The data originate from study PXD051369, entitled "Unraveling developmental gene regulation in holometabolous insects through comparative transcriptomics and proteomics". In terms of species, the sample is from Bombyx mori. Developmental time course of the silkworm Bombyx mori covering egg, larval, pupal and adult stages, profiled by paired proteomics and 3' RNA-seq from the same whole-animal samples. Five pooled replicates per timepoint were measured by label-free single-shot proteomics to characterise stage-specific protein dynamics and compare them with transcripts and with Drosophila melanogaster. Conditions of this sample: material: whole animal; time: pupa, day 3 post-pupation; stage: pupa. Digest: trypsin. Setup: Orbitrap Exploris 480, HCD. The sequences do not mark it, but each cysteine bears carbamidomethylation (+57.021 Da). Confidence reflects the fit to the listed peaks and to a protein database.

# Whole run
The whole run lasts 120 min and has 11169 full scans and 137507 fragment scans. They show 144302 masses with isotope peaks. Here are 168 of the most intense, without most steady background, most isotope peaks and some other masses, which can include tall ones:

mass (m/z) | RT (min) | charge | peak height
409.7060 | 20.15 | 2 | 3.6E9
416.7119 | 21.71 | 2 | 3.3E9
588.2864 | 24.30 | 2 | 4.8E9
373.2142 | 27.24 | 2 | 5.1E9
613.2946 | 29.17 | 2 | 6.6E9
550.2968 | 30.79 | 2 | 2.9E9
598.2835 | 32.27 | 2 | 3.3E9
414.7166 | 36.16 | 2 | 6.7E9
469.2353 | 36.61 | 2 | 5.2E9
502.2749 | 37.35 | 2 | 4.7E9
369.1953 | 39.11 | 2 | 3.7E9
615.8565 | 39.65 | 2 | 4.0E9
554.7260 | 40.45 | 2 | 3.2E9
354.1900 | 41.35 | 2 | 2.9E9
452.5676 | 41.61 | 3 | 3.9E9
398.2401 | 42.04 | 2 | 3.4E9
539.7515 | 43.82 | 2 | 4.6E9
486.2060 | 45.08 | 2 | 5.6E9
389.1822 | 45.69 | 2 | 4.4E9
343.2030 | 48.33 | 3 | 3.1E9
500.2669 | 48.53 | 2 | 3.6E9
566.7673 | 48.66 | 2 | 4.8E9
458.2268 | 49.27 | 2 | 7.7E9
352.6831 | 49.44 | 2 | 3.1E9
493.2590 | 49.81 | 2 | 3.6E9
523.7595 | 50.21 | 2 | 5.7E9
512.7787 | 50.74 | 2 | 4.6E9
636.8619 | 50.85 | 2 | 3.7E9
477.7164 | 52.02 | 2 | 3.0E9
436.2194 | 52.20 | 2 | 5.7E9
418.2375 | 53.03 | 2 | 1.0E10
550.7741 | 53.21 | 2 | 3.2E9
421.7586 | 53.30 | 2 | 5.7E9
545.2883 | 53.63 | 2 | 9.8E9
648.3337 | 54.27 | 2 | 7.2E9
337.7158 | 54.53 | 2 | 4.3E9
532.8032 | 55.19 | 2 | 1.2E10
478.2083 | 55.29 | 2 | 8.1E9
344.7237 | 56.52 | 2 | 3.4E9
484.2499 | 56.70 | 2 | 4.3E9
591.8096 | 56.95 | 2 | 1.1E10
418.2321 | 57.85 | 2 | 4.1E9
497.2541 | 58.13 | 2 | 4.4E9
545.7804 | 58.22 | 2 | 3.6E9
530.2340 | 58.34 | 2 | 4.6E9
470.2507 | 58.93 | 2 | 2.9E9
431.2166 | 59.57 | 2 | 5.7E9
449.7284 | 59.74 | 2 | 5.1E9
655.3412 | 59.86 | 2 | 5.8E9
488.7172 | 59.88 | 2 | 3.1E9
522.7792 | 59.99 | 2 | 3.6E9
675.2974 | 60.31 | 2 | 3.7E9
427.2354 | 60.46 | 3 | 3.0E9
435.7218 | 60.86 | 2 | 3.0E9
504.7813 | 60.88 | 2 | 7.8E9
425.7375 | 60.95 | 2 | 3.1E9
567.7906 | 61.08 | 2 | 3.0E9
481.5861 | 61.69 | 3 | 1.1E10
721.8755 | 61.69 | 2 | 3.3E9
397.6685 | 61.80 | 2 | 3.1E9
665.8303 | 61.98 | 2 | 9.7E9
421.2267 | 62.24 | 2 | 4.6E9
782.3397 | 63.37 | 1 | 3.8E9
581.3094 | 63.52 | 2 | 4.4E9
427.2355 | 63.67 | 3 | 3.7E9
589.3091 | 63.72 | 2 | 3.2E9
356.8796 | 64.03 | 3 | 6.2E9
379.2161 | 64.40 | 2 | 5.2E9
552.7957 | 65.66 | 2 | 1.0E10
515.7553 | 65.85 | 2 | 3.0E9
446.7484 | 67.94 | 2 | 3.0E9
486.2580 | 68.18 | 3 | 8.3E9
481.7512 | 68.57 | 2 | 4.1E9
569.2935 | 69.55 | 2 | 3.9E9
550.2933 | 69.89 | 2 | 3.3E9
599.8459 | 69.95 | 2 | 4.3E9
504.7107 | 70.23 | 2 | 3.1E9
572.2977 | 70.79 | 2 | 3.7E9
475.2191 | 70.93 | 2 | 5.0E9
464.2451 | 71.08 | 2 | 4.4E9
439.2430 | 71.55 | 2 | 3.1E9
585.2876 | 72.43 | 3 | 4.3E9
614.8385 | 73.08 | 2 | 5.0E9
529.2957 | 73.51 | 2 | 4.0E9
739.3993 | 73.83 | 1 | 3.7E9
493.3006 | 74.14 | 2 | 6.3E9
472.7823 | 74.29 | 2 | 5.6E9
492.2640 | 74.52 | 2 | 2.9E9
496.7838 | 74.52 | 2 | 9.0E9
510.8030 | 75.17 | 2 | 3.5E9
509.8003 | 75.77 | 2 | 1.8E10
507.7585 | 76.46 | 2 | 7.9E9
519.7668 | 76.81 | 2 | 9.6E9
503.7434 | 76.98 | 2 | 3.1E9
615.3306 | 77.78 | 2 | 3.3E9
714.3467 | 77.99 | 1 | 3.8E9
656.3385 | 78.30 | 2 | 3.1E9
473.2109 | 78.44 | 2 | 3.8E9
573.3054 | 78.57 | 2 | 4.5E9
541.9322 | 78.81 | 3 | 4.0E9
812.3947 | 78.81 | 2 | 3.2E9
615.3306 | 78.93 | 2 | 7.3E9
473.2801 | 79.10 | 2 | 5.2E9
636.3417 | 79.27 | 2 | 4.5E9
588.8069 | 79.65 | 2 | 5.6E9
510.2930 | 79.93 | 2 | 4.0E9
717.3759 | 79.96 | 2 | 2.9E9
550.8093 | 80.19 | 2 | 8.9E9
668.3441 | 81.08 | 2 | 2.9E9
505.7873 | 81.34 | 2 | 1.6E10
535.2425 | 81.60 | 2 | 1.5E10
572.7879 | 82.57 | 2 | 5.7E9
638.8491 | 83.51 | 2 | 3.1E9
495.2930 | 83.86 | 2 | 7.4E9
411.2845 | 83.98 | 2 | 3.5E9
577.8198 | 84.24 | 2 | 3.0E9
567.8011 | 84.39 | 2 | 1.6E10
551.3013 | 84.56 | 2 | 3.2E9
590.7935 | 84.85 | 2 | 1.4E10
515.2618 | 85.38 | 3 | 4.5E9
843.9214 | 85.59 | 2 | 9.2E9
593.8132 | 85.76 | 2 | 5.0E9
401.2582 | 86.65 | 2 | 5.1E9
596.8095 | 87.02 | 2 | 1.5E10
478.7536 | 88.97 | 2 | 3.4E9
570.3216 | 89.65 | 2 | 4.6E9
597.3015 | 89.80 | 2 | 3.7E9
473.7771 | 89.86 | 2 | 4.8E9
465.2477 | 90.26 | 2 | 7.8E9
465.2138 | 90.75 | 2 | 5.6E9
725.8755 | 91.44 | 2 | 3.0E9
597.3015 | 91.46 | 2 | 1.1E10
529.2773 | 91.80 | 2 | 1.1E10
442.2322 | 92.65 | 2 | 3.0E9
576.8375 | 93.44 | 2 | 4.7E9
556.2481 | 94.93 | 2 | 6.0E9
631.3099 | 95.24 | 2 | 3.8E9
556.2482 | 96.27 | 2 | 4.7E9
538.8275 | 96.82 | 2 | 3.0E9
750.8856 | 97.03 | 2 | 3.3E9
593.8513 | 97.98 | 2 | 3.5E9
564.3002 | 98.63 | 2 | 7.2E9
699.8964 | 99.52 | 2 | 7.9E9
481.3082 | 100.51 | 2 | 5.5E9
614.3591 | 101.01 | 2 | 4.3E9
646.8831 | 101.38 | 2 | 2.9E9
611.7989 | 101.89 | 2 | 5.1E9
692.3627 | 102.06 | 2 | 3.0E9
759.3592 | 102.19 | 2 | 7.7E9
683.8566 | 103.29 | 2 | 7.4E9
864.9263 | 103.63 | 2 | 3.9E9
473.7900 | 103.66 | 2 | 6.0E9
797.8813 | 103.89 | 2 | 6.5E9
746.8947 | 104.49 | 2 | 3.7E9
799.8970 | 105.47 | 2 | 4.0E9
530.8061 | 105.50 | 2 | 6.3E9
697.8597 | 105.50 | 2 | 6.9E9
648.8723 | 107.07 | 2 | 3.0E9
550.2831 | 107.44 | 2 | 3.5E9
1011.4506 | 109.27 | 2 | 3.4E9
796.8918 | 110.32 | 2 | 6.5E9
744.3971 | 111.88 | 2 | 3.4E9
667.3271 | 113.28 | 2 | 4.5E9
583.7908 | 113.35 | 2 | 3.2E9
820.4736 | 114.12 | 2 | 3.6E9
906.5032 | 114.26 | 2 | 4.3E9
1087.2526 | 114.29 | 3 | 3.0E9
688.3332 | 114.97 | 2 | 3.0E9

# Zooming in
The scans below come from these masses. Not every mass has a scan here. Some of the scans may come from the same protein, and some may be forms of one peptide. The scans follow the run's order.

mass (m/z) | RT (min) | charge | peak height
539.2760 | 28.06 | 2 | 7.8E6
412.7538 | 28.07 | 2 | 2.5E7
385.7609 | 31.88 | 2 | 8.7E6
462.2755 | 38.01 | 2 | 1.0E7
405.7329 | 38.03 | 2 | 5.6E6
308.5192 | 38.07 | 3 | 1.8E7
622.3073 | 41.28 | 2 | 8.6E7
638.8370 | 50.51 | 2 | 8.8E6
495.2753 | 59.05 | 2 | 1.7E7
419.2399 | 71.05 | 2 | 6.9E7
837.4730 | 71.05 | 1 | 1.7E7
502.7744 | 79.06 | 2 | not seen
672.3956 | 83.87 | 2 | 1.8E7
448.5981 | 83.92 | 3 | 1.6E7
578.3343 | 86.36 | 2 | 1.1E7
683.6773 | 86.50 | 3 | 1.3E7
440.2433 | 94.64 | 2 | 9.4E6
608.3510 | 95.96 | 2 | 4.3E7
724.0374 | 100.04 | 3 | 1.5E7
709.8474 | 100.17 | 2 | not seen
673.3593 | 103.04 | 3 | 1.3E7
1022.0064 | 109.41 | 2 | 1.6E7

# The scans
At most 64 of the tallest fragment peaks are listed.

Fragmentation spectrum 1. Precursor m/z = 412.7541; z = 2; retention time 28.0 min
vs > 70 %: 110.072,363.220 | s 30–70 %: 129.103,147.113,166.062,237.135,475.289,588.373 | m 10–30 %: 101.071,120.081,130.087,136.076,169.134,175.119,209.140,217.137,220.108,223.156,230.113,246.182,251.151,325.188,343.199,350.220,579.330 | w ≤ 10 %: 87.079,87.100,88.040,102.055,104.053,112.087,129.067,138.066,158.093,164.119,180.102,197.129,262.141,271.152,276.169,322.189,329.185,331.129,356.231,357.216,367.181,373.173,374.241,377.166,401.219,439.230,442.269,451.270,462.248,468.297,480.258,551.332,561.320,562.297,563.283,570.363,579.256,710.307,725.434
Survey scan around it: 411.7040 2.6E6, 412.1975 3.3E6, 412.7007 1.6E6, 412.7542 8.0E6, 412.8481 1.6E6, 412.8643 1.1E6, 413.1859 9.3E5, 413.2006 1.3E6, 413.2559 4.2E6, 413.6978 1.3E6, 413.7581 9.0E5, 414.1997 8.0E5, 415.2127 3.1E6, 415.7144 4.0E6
Ranked matches: {"VHITQVK": "99%"}
Source protein: Hemolin (Bmtitin2, Q8T101)
Peaks accounted for: 101.071: immonium Q, 110.072: immonium H, 129.103: y1-H2O, 130.087: y1-NH3, 147.113: y1, 209.140: a2, 223.156: HI-CO internal, 230.113: TQ internal, 237.135: b2, 246.182: y2, 251.151: HI internal, 325.188: ITQ-H2O internal, 329.185: TQV internal, 343.199: ITQ internal, 350.220: b3, 356.231: y3-H2O, 357.216: y3-NH3, 363.220: y6(2+), 374.241: y3, 442.269: ITQV internal, 451.270: b4, 475.289: y4, 480.258: HITQ internal, 551.332: a5, 561.320: b5-H2O, 562.297: b5-NH3, 570.363: y5-H2O, 579.330: b5, 588.373: y5, 725.434: y6

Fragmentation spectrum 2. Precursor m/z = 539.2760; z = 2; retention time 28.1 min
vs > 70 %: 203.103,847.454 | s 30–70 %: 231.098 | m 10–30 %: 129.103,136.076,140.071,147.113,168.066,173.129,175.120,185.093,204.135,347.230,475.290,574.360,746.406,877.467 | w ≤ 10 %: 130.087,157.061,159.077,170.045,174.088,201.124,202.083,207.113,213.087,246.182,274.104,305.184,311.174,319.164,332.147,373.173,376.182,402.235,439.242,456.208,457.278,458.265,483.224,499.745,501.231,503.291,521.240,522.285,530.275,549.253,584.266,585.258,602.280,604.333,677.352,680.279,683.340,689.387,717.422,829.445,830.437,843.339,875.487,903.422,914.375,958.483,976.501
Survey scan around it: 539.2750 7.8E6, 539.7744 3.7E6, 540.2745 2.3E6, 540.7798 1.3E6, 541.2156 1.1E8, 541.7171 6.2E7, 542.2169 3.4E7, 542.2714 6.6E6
Ranked matches: {"TETGDVQTVK": "99%"}
Source protein: Hemolin (Bmtitin2, Q8T101)
Peaks accounted for: 129.103: y1-H2O, 130.087: y1-NH3, 147.113: y1, 159.077: TG internal, 173.129: TV-CO internal, 201.124: TV internal, 203.103: a2, 213.087: b2-H2O, 231.098: b2, 246.182: y2, 274.104: TGD internal, 332.147: b3, 347.230: y3, 373.173: TGDV internal, 457.278: y4-H2O, 458.265: y4-NH3, 475.290: y4, 530.275: prec-H2O(2+), 574.360: y5, 585.258: b6-H2O, 689.387: y6, 746.406: y7, 829.445: y8-H2O, 847.454: y8, 958.483: y9-H2O, 976.501: y9

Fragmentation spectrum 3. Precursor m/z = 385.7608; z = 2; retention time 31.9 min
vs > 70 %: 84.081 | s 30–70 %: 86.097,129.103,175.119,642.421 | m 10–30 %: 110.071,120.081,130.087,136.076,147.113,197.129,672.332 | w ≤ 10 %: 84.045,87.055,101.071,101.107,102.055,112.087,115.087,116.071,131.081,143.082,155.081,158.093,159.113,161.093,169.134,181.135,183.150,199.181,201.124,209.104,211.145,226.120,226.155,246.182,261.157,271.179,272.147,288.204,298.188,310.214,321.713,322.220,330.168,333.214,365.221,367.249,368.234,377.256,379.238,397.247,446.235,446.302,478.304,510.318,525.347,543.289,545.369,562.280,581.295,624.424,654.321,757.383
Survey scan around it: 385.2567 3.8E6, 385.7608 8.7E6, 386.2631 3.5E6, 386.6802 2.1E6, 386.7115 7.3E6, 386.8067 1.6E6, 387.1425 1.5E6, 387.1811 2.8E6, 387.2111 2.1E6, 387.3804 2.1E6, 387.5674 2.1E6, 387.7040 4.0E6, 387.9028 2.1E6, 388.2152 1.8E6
Ranked matches: {"KPISVVK": "65%", "PKVSLVK": "5%"}
Source protein: Sugar phosphate exchanger 3 (A0A8R2AP32), if the peptide is right
Fragments explained for the first candidate: 84.081: immonium K-NH3, 86.097: immonium L/I, 101.107: a1, 129.103: y1-H2O, 130.087: y1-NH3, 147.113: y1, 226.155: b2, 246.182: y2, 321.713: y6(2+), 397.247: PISV internal, 525.347: b5, 545.369: y5, 642.421: y6

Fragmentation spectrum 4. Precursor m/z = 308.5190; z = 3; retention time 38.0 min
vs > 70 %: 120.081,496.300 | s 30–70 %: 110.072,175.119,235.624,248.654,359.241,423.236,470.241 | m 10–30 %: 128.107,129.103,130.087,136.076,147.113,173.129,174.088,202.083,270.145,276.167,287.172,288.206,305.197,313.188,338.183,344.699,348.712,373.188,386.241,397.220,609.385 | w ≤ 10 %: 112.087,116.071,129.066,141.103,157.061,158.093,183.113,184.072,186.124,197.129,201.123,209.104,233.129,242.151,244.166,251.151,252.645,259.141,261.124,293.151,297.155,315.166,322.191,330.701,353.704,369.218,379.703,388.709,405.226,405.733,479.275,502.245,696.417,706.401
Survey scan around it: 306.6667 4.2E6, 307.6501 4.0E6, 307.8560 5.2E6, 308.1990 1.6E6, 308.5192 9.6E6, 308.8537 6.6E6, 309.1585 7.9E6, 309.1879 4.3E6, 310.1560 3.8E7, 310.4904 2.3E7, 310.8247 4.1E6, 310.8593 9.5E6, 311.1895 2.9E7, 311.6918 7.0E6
Ranked matches: {"INSLHALR": "99%"}
Source protein: Renin receptor (101742360, A0A8R2DM78)
Peaks accounted for: 110.072: immonium H, 112.087: immonium R-NH3, 158.093: y1-NH3, 173.129: SL-CO internal, 174.088: NS-CO internal, 175.119: y1, 183.113: SL-H2O internal, 184.072: NS-H2O internal, 201.123: SL internal, 202.083: NS internal, 209.104: HA internal, 248.654: y4(2+), 251.151: LH internal, 287.172: a3, 288.206: y2, 297.155: b3-H2O, 305.197: y5(2+), 315.166: b3, 322.191: LHA internal, 338.183: SLH internal, 348.712: y6(2+), 359.241: y3, 397.220: y7-NH3(2+), 405.733: y7(2+), 479.275: y4-NH3, 496.300: y4, 609.385: y5, 696.417: y6

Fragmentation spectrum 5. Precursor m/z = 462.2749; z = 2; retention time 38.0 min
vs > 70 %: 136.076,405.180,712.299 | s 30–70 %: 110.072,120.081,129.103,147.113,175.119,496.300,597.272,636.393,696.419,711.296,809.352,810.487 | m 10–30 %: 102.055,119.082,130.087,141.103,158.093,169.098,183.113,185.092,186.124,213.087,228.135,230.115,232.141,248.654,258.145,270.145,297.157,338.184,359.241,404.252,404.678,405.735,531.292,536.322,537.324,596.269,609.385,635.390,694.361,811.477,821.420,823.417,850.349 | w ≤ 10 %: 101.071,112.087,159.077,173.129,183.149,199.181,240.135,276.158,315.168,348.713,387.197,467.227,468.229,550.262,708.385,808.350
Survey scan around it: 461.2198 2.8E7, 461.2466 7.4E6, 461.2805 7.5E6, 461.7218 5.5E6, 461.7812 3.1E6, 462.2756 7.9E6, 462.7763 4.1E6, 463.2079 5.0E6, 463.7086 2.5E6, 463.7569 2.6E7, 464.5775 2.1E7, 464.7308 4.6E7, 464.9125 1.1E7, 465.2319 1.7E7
The same neutral mass as scan 4, in a different charge state and at about the same time. Shared peaks include that scan's y1, y3, y4, y4(2+), y5, y6, y6(2+) and y7(2+).
Ranked matches: {"INSLHALR": "99%"}
Source protein: Renin receptor (101742360, A0A8R2DM78)
Peaks accounted for: 110.072: immonium H, 112.087: immonium R-NH3, 158.093: y1-NH3, 175.119: y1, 228.135: b2, 248.654: y4(2+), 297.157: b3-H2O, 315.168: b3, 338.184: SLH internal, 348.713: y6(2+), 359.241: y3, 405.735: y7(2+), 496.300: y4, 609.385: y5, 696.419: y6

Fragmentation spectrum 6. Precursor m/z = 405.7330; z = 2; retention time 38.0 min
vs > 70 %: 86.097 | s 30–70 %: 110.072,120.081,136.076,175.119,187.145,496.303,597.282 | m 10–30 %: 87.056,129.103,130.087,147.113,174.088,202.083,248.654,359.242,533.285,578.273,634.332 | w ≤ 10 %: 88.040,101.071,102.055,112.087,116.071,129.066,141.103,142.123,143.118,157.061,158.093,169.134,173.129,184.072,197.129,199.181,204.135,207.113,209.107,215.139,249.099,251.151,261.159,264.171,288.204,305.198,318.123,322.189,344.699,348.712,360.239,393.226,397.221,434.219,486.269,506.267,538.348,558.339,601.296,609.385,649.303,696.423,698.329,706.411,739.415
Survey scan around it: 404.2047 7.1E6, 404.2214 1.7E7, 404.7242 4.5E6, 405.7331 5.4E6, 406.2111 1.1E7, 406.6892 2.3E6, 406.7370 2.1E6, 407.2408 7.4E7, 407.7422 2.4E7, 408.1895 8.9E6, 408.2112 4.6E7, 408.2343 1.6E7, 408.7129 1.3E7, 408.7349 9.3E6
Against scan 4, the neutral mass is about 113.08 Da lighter. Recurring here: scan 4's y2, y3, y4, y4(2+), y5, y5(2+), y6 and y6(2+). Shifted by that mass: scan 4's b3 to 202.083 (b2 here).
Ranked matches: {"NSLHALR": "99%"}
Source protein: Renin receptor (101742360, A0A8R2DM78)
Peaks accounted for: 86.097: immonium L/I, 87.056: a1, 110.072: immonium H, 112.087: immonium R-NH3, 158.093: y1-NH3, 174.088: a2, 175.119: y1, 184.072: b2-H2O, 202.083: b2, 248.654: y4(2+), 251.151: LH internal, 288.204: y2, 305.198: y5(2+), 322.189: LHA internal, 348.712: y6(2+), 359.242: y3, 397.221: prec-NH3(2+), 434.219: b4-H2O, 496.303: y4, 609.385: y5, 696.423: y6

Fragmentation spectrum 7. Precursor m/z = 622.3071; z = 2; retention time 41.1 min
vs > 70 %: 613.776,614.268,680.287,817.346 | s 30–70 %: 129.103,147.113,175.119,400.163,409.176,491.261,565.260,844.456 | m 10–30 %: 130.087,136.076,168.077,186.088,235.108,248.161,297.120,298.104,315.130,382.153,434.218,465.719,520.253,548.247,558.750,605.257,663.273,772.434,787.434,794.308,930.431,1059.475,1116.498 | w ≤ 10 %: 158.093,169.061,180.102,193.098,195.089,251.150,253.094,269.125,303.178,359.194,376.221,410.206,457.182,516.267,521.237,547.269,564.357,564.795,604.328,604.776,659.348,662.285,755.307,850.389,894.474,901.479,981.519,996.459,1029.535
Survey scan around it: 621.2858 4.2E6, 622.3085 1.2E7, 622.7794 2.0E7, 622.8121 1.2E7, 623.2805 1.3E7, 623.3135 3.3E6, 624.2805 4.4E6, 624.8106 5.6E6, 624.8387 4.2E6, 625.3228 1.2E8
Ranked matches: {"DFHGPNSLQTK": "99%"}
Source protein: Renin receptor (101742360, A0A8R2DM78)
Peaks accounted for: 129.103: y1-H2O, 130.087: y1-NH3, 147.113: y1, 235.108: a2, 248.161: y2, 269.125: GPN internal, 359.194: y3-NH3, 376.221: y3, 382.153: b3-H2O, 400.163: b3, 457.182: b4, 491.261: y9(2+), 564.795: y10(2+), 755.307: b7, 787.434: y7, 844.456: y8, 850.389: b8-H2O, 981.519: y9, 996.459: b9
Apparently also in the isolation window: QGELHDMMQR, 2+, precursor 622.78. Ions: 175.119: y1, 186.088: b2, 303.178: y2, 315.130: b3, 434.218: y3, 565.260: y4, 680.287: y5, 817.346: y6, 930.431: y7, 1059.475: y8, 1116.498: y9

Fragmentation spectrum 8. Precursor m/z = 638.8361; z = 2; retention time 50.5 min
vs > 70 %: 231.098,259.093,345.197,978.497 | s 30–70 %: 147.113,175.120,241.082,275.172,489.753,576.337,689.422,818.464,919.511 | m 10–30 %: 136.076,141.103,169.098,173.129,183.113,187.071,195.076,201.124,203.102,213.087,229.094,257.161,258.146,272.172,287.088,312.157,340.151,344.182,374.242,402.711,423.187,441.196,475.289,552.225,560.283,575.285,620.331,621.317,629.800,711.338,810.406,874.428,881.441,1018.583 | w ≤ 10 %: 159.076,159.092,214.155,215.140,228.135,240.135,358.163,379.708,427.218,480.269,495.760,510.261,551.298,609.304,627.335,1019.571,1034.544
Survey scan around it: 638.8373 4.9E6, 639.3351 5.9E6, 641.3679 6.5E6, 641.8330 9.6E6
Ranked matches: {"EEVTEITTVQK": "99%"}
Source protein: Hemolin (Bmtitin2, Q8T101)
Peaks accounted for: 147.113: y1, 173.129: VT-CO internal, 183.113: VT-H2O internal, 201.124: VT internal, 203.102: TT internal, 215.140: IT internal, 228.135: VQ internal, 231.098: a2, 241.082: b2-H2O, 257.161: y2-H2O, 258.146: y2-NH3, 259.093: b2, 275.172: y2, 340.151: b3-H2O, 344.182: TEI internal, 358.163: b3, 374.242: y3, 441.196: b4-H2O, 475.289: y4, 576.337: y5, 689.422: y6, 818.464: y7, 919.511: y8, 1018.583: y9
Apparently also in the isolation window: DALPAVCAHAPR, 2+, precursor 639.33. Ions: 175.120: y1, 187.071: b2, 272.172: y2, 480.269: y4, 711.338: y6, 810.406: y7, 881.441: y8, 978.497: y9

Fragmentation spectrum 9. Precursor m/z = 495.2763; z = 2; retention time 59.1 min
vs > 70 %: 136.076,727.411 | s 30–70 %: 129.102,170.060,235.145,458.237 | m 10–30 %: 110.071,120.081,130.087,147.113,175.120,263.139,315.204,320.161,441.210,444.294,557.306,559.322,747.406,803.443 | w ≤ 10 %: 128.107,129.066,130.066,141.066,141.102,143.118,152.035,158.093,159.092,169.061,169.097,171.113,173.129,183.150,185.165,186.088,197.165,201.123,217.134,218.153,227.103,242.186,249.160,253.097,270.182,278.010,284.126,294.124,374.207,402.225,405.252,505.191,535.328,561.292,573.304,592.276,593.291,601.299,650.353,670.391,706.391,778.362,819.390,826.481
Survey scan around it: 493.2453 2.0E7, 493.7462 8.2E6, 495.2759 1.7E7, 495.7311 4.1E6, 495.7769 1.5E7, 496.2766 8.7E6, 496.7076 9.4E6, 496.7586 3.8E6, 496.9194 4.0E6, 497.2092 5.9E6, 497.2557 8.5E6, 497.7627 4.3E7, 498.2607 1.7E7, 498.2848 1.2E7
Ranked matches: {"YVGLVPGER": "99%"}
Source protein: Sugar phosphate exchanger 3 (A0A8R2AP32)
Peaks accounted for: 136.076: immonium Y, 143.118: GL-CO internal, 158.093: y1-NH3, 171.113: GL internal, 175.120: y1, 235.145: a2, 263.139: b2, 270.182: VGL internal, 284.126: PGE internal, 320.161: b3, 441.210: y4-NH3, 458.237: y4, 557.306: y5, 670.391: y6, 727.411: y7, 826.481: y8

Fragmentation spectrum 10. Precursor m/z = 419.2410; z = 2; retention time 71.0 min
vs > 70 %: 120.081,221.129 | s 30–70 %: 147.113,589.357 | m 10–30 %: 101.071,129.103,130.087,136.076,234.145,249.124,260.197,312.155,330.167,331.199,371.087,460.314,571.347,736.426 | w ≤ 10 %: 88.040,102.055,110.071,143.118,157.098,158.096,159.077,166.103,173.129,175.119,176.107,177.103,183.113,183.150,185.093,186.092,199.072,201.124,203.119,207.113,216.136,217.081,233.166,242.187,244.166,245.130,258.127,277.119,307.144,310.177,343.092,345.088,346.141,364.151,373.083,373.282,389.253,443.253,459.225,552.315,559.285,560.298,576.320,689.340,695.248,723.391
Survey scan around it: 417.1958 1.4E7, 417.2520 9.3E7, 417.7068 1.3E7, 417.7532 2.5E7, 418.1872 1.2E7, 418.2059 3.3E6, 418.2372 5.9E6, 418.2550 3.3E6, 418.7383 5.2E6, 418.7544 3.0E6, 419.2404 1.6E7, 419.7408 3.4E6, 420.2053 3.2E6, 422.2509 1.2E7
Ranked matches: {"TFESLLK": "98%"}
Source protein: Renin receptor (101742360, A0A8R2DM78)
Peaks accounted for: 102.055: immonium E, 120.081: immonium F, 129.103: y1-H2O, 130.087: y1-NH3, 147.113: y1, 173.129: SL-CO internal, 183.113: SL-H2O internal, 199.072: ES-H2O internal, 201.124: SL internal, 217.081: ES internal, 221.129: a2, 242.187: y2-H2O, 249.124: b2, 260.197: y2, 277.119: FE internal, 312.155: ESL-H2O internal, 330.167: ESL internal, 346.141: FES-H2O internal, 364.151: FES internal, 373.282: y3, 443.253: ESLL internal, 460.314: y4, 571.347: y5-H2O, 589.357: y5, 736.426: y6

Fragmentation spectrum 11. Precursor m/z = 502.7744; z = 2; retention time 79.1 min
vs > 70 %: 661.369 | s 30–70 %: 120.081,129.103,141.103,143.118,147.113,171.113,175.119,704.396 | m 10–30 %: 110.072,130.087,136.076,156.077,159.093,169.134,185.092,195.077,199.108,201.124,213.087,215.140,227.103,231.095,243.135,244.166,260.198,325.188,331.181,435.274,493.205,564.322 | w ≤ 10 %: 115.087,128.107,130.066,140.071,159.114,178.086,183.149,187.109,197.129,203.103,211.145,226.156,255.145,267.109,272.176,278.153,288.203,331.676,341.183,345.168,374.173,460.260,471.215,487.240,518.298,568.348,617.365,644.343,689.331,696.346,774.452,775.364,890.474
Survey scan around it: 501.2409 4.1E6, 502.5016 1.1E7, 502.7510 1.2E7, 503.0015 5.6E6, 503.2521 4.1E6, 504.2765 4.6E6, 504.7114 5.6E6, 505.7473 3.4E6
Ranked matches: {"ETIPEFIR": "99%"}
Source protein: Hemolin (Bmtitin2, Q8T101)
Peaks accounted for: 120.081: immonium F, 175.119: y1, 203.103: a2, 213.087: b2-H2O, 231.095: b2, 288.203: y2, 374.173: PEF internal, 435.274: y3, 564.322: y4, 644.343: y5-NH3, 661.369: y5, 774.452: y6

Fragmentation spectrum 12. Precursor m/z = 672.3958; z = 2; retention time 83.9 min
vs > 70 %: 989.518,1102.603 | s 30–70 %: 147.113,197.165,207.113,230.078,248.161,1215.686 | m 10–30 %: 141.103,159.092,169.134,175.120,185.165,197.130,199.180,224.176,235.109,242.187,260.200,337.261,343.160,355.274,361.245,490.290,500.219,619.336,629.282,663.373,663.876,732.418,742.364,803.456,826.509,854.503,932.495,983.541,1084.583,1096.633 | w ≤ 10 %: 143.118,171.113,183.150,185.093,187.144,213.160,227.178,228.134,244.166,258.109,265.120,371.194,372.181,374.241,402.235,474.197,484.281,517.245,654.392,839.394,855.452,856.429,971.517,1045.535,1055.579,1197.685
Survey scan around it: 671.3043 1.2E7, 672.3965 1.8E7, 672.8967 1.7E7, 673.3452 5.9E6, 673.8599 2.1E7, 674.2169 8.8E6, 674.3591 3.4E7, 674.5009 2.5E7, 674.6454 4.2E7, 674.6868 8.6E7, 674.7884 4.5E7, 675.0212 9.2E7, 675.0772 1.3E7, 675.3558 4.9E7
Ranked matches: {"KLLGEALEELTK": "99%"}
Source protein: Renin receptor (101742360, A0A8R2DM78)
Peaks accounted for: 143.118: LG-CO internal, 147.113: y1, 171.113: LG internal, 199.180: LL-CO internal, 224.176: b2-H2O, 227.178: LL internal, 242.187: b2, 248.161: y2, 258.109: GEA internal, 337.261: b3-H2O, 355.274: b3, 361.245: y3, 371.194: LGEA internal, 372.181: LEE internal, 402.235: y7(2+), 490.290: y4, 619.336: y5, 663.876: prec-NH3(2+), 732.418: y6, 803.456: y7, 826.509: a8, 854.503: b8, 932.495: y8, 971.517: y9-H2O, 983.541: b9, 989.518: y9, 1084.583: y10-H2O, 1096.633: b10, 1102.603: y10, 1197.685: b11, 1215.686: y11

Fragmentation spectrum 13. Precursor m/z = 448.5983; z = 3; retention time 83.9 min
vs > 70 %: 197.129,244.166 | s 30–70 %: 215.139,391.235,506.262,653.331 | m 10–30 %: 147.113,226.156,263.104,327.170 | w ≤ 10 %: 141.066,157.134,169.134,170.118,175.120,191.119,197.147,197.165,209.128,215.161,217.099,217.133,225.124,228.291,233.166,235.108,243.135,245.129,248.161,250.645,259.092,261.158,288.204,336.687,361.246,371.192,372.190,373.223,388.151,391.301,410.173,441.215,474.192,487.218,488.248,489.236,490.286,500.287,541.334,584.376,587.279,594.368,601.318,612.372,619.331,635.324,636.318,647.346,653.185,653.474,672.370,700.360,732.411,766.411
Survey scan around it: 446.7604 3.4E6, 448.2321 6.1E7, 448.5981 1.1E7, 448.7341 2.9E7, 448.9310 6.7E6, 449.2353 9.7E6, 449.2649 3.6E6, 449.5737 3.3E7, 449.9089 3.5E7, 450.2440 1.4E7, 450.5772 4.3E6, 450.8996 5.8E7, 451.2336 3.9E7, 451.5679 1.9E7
The same neutral mass as scan 12, at another charge and at about the same time. The peaks in common include scan 12's y1, y2, y3, y4, y5 and y6.
Ranked matches: {"KLLGEALEELTK": "90%"}
Source protein: Renin receptor (101742360, A0A8R2DM78)
Peaks accounted for: 147.113: y1, 169.134: b3-H2O(2+), 248.161: y2, 361.246: y3, 490.286: y4, 541.334: b5, 584.376: a6, 594.368: b6-H2O, 601.318: y5-H2O, 612.372: b6, 619.331: y5, 732.411: y6
Apparently also in the isolation window: EIFDFPK, 2+, precursor 448.23. Ions: 243.135: b2, 244.166: y2, 391.235: y3, 506.262: y4, 653.331: y5, 766.411: y6

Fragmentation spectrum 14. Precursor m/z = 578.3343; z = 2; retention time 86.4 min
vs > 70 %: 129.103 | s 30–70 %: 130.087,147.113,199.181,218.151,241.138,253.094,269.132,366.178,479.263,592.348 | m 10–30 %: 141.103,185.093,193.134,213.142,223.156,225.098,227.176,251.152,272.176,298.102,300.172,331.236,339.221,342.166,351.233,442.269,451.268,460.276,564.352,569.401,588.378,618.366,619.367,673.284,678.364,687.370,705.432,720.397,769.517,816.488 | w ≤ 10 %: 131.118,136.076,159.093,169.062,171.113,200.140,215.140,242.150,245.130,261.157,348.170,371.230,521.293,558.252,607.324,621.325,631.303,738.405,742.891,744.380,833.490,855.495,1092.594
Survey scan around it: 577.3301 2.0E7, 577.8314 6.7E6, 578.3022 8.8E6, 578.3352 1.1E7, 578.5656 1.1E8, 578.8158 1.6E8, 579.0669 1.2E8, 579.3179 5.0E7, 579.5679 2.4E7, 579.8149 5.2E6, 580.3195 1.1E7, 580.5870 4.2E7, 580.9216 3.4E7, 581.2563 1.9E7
Ranked matches: {"EGEASLPIVLK": "65%"}
Source protein: Hemolin (Bmtitin2, Q8T101), if the peptide is right
Peaks accounted for: 129.103: y1-H2O, 130.087: y1-NH3, 147.113: y1, 169.062: b2-H2O, 298.102: b3-H2O, 569.401: y5, 769.517: y7

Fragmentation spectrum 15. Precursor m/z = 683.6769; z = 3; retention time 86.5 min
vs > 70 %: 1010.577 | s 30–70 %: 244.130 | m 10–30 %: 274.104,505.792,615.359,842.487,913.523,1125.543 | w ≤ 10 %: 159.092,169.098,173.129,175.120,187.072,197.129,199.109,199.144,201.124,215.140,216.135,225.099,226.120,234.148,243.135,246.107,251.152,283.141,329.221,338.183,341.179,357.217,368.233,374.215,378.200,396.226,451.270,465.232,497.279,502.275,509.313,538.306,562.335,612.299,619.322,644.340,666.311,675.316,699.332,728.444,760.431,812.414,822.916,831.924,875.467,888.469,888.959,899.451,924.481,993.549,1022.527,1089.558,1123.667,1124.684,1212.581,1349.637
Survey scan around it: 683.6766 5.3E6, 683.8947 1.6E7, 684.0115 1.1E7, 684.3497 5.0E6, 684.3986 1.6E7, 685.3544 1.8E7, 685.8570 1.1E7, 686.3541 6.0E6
Ranked matches: {"SGELSILHSPESLSFSGSSK": "99%"}
Source protein: Renin receptor (101742360, A0A8R2DM78)
Peaks accounted for: 216.135: y2-H2O, 234.148: y2, 246.107: a3, 274.104: b3, 338.183: LHS internal, 378.200: y4, 451.270: SILH internal, 465.232: y5, 612.299: y6, 666.311: y13-H2O(2+), 675.316: y13(2+), 699.332: y7, 812.414: y8, 822.916: y16-H2O(2+), 831.924: y16(2+), 888.469: y17(2+), 899.451: y9, 924.481: b9, 1125.543: y11, 1212.581: y12, 1349.637: y13

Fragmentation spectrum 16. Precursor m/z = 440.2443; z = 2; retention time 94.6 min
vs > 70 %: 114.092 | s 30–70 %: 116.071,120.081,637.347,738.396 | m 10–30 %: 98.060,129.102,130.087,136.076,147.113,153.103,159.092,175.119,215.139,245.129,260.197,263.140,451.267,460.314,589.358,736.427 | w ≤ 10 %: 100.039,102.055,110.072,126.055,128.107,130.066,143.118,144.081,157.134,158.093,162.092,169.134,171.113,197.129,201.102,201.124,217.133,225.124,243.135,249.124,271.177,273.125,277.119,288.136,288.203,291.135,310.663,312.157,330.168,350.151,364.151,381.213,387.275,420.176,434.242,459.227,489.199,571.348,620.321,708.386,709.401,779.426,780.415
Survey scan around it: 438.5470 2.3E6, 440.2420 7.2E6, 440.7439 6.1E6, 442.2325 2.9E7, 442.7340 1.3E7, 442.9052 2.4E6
Relative to scan 10, this peptide measures about 42.01 Da heavier. The peaks in common include scan 10's y1, y2, y4, y5 and y6. Shifted by that mass: that scan's b2 to 291.135.
Ranked matches: {"(+42.01)-TFESLLK": "90%"}
Source protein: Renin receptor (101742360, A0A8R2DM78)
Peaks accounted for: 102.055: immonium E, 116.071: a1, 120.081: immonium F, 129.102: y1-H2O, 130.087: y1-NH3, 147.113: y1, 260.197: y2, 263.140: a2, 273.125: b2-H2O, 291.135: b2, 312.157: ESL-H2O internal, 330.168: ESL internal, 364.151: FES internal, 420.176: b3, 460.314: y4, 489.199: b4-H2O, 571.348: y5-H2O, 589.358: y5, 736.427: y6

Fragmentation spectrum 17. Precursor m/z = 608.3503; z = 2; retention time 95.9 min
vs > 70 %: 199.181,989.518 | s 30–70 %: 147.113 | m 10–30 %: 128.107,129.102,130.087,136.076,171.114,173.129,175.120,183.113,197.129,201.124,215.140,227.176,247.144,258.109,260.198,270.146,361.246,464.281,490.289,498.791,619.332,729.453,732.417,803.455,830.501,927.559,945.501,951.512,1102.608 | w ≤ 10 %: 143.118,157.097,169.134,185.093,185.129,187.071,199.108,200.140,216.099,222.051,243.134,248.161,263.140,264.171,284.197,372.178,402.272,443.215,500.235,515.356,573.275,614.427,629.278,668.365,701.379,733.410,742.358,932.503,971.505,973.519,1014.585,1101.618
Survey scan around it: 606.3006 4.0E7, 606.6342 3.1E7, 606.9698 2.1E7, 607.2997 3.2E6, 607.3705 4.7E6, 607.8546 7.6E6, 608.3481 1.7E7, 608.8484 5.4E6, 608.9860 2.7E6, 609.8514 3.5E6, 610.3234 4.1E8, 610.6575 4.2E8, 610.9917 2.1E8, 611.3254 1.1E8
Relative to scan 13, the neutral mass is about 128.09 Da lighter. The peaks in common include that scan's y1, y2, y3, y4, y5 and y6.
Ranked matches: {"LLGEALEELTK": "90%"}
Source protein: Renin receptor (101742360, A0A8R2DM78)
Peaks accounted for: 129.102: y1-H2O, 130.087: y1-NH3, 143.118: LG-CO internal, 147.113: y1, 171.114: LG internal, 185.129: AL internal, 187.071: GE internal, 197.129: LT-H2O internal, 199.181: a2, 215.140: LT internal, 227.176: b2, 243.134: LE internal, 248.161: y2, 258.109: GEA internal, 284.197: b3, 361.246: y3, 372.178: LEE internal, 443.215: EALE internal, 490.289: y4, 619.332: y5, 732.417: y6, 803.455: y7, 932.503: y8, 971.505: y9-H2O, 989.518: y9, 1102.608: y10
Apparently also in the isolation window: LSSPTDVLAAIK, 2+, precursor 607.86. Ions: 201.124: b2, 260.198: y2, 402.272: y4, 515.356: y5, 614.427: y6, 729.453: y7, 830.501: y8, 927.559: y9, 1014.585: y10, 1101.618: y11

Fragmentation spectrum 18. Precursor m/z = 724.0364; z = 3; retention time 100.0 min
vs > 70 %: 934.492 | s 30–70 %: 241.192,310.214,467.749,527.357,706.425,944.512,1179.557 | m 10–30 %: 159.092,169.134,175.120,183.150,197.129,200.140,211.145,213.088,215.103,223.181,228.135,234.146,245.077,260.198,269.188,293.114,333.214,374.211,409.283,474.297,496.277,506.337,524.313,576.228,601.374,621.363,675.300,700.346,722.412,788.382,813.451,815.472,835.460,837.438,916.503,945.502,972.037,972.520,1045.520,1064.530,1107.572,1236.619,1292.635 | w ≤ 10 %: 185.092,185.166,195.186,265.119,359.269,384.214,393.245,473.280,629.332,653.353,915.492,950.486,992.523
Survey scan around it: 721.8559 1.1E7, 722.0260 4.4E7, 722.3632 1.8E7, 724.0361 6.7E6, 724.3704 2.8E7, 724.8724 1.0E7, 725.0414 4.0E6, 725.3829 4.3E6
Ranked matches: {"KYPLVVDEYEPDTFDVLK": "99%"}
Source protein: Renin receptor (101742360, A0A8R2DM78)
Peaks accounted for: 260.198: y2, 310.214: PLV internal, 359.269: y3, 374.211: YPL internal, 409.283: PLVV internal, 467.749: y8(2+), 473.280: YPLV internal, 474.297: y4, 524.313: PLVVD internal, 576.228: PDTFD internal, 601.374: b5, 621.363: y5, 653.353: PLVVDE internal, 675.300: PDTFDV internal, 722.412: y6, 815.472: b7, 837.438: y7, 934.492: y8, 944.512: b8, 1045.520: y9-H2O, 1107.572: b9, 1236.619: b10

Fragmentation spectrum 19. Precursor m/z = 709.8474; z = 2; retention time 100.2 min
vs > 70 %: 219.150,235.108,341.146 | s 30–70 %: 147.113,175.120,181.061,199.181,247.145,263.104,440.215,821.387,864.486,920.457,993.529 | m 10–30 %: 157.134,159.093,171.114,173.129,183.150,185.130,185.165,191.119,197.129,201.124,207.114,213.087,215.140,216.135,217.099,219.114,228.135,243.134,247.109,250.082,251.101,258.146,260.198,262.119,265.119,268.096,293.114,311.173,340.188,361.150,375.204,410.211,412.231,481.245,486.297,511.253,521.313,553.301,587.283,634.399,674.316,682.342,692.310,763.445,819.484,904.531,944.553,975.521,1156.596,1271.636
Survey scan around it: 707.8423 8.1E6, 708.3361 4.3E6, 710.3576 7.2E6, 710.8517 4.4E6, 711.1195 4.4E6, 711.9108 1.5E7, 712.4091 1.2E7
Ranked matches: {"FDYETELNFIK": "99%"}
Source protein: Carboxylic ester hydrolase (A0A8R2ATU9)
Peaks accounted for: 147.113: y1, 235.108: a2, 260.198: y2, 263.104: b2, 375.204: LNF internal, 521.313: y4, 634.399: y5, 763.445: y6, 864.486: y7, 975.521: y8-H2O, 993.529: y8, 1156.596: y9, 1271.636: y10

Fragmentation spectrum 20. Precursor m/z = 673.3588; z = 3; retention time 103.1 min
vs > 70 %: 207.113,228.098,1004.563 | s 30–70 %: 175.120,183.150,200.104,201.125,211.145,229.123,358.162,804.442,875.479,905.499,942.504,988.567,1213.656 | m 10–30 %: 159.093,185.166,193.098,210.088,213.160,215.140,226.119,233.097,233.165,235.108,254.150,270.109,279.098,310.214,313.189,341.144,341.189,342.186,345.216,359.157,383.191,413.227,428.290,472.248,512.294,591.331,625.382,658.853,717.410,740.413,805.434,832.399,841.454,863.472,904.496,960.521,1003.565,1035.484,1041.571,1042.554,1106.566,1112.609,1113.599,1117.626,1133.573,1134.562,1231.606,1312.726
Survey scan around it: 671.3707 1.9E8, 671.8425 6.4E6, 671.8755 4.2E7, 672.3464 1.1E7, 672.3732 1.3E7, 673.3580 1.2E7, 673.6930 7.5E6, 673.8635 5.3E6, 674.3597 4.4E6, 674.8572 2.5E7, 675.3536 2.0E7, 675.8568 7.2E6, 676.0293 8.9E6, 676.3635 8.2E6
Ranked matches: {"AYDGSVLVTAVTTDIVHTR": "99%"}
Source protein: Renin receptor (101742360, A0A8R2DM78)
Peaks accounted for: 175.120: y1, 235.108: b2, 359.157: DGSV internal, 413.227: y3, 512.294: y4, 625.382: y5, 740.413: y6, 841.454: y7, 942.504: y8, 1041.571: y9, 1112.609: y10, 1213.656: y11, 1312.726: y12

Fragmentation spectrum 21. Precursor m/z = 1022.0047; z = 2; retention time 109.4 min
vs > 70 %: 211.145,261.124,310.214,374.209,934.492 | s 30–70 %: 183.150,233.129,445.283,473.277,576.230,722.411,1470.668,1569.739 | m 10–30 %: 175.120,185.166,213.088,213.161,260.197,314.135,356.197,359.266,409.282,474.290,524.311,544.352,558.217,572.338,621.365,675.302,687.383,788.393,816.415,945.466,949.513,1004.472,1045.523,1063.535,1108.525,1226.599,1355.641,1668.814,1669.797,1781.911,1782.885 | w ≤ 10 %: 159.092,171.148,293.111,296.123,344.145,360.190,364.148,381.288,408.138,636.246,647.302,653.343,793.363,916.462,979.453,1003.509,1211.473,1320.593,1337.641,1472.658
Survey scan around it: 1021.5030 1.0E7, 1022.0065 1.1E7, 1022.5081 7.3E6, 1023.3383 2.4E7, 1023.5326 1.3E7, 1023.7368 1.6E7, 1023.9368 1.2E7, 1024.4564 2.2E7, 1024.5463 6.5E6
Ranked matches: {"YPLVVDEYEPDTFDVLK at M+1": "99%"}
Source protein: Renin receptor (101742360, A0A8R2DM78)
Peaks accounted for: 183.150: PL-CO internal, 185.166: LV-CO internal, 211.145: PL internal, 213.088: PD internal, 213.161: LV internal, 233.129: a2, 260.197: y2, 261.124: b2, 293.111: EY internal, 296.123: PDT-H2O internal, 310.214: PLV internal, 314.135: PDT internal, 344.145: VDE internal, 356.197: b3-H2O, 359.266: y3, 374.209: b3, 408.138: DEY internal, 409.282: PLVV internal, 445.283: a4, 473.277: b4, 474.290: y4, 524.311: PLVVD internal, 576.230: PDTFD internal, 621.365: y5, 675.302: PDTFDV internal, 722.411: y6, 816.415: b7, 934.492: y8, 1045.523: y9-H2O, 1063.535: y9, 1108.525: b9, 1226.599: y10, 1320.593: b11, 1337.641: y11-H2O, 1355.641: y11, 1470.668: y12, 1569.739: y13, 1668.814: y14

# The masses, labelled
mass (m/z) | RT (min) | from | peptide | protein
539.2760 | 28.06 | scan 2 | TETGDVQTVK | Bmtitin2
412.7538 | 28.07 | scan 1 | VHITQVK | Bmtitin2
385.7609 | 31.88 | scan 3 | KPISVVK (uncertain) | Sugar phosphate exchanger 3 (A0A8R2AP32), if the peptide is right
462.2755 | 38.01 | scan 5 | INSLHALR | Renin receptor (A0A8R2DM78)
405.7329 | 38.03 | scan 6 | NSLHALR | Renin receptor (A0A8R2DM78)
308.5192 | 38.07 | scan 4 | INSLHALR | Renin receptor (A0A8R2DM78)
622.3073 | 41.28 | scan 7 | DFHGPNSLQTK | Renin receptor (A0A8R2DM78)
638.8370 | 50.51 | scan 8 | EEVTEITTVQK | Bmtitin2
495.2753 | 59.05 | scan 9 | YVGLVPGER | Sugar phosphate exchanger 3 (A0A8R2AP32)
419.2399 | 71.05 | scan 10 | TFESLLK | Renin receptor (A0A8R2DM78)
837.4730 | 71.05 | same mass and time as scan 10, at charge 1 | TFESLLK | Renin receptor (A0A8R2DM78)
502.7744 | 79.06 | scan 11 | ETIPEFIR | Bmtitin2
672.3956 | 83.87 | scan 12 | KLLGEALEELTK | Renin receptor (A0A8R2DM78)
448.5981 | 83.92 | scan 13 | KLLGEALEELTK | Renin receptor (A0A8R2DM78)
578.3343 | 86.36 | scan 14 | EGEASLPIVLK (uncertain) | Bmtitin2, if the peptide is right
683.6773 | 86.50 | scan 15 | SGELSILHSPESLSFSGSSK | Renin receptor (A0A8R2DM78)
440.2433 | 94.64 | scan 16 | (+42.01)-TFESLLK | Renin receptor (A0A8R2DM78)
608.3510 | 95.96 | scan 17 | LLGEALEELTK | Renin receptor (A0A8R2DM78)
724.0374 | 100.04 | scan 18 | KYPLVVDEYEPDTFDVLK | Renin receptor (A0A8R2DM78)
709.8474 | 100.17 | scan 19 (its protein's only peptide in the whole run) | FDYETELNFIK | Carboxylic ester hydrolase (A0A8R2ATU9) (rests on one peptide)
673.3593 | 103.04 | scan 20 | AYDGSVLVTAVTTDIVHTR | Renin receptor (A0A8R2DM78)
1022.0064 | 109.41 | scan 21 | YPLVVDEYEPDTFDVLK at M+1 | Renin receptor (A0A8R2DM78)

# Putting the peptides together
- Scans 1, 2, 8 and 11: 4 peptides of Hemolin (Bmtitin2, Q8T101). These scans cover residues 68-78, 344-360 and 2240-2247 of its 3354 residues. Scan 14 may belong here too.
- Scans 4, 5, 6, 7, 10, 12, 13, 15, 16, 17, 18, 20 and 21: 10 peptides of Renin receptor (101742360, A0A8R2DM78). These scans cover residues 22-48, 101-118, 208-226, 230-241 and 246-264 of its 342 residues.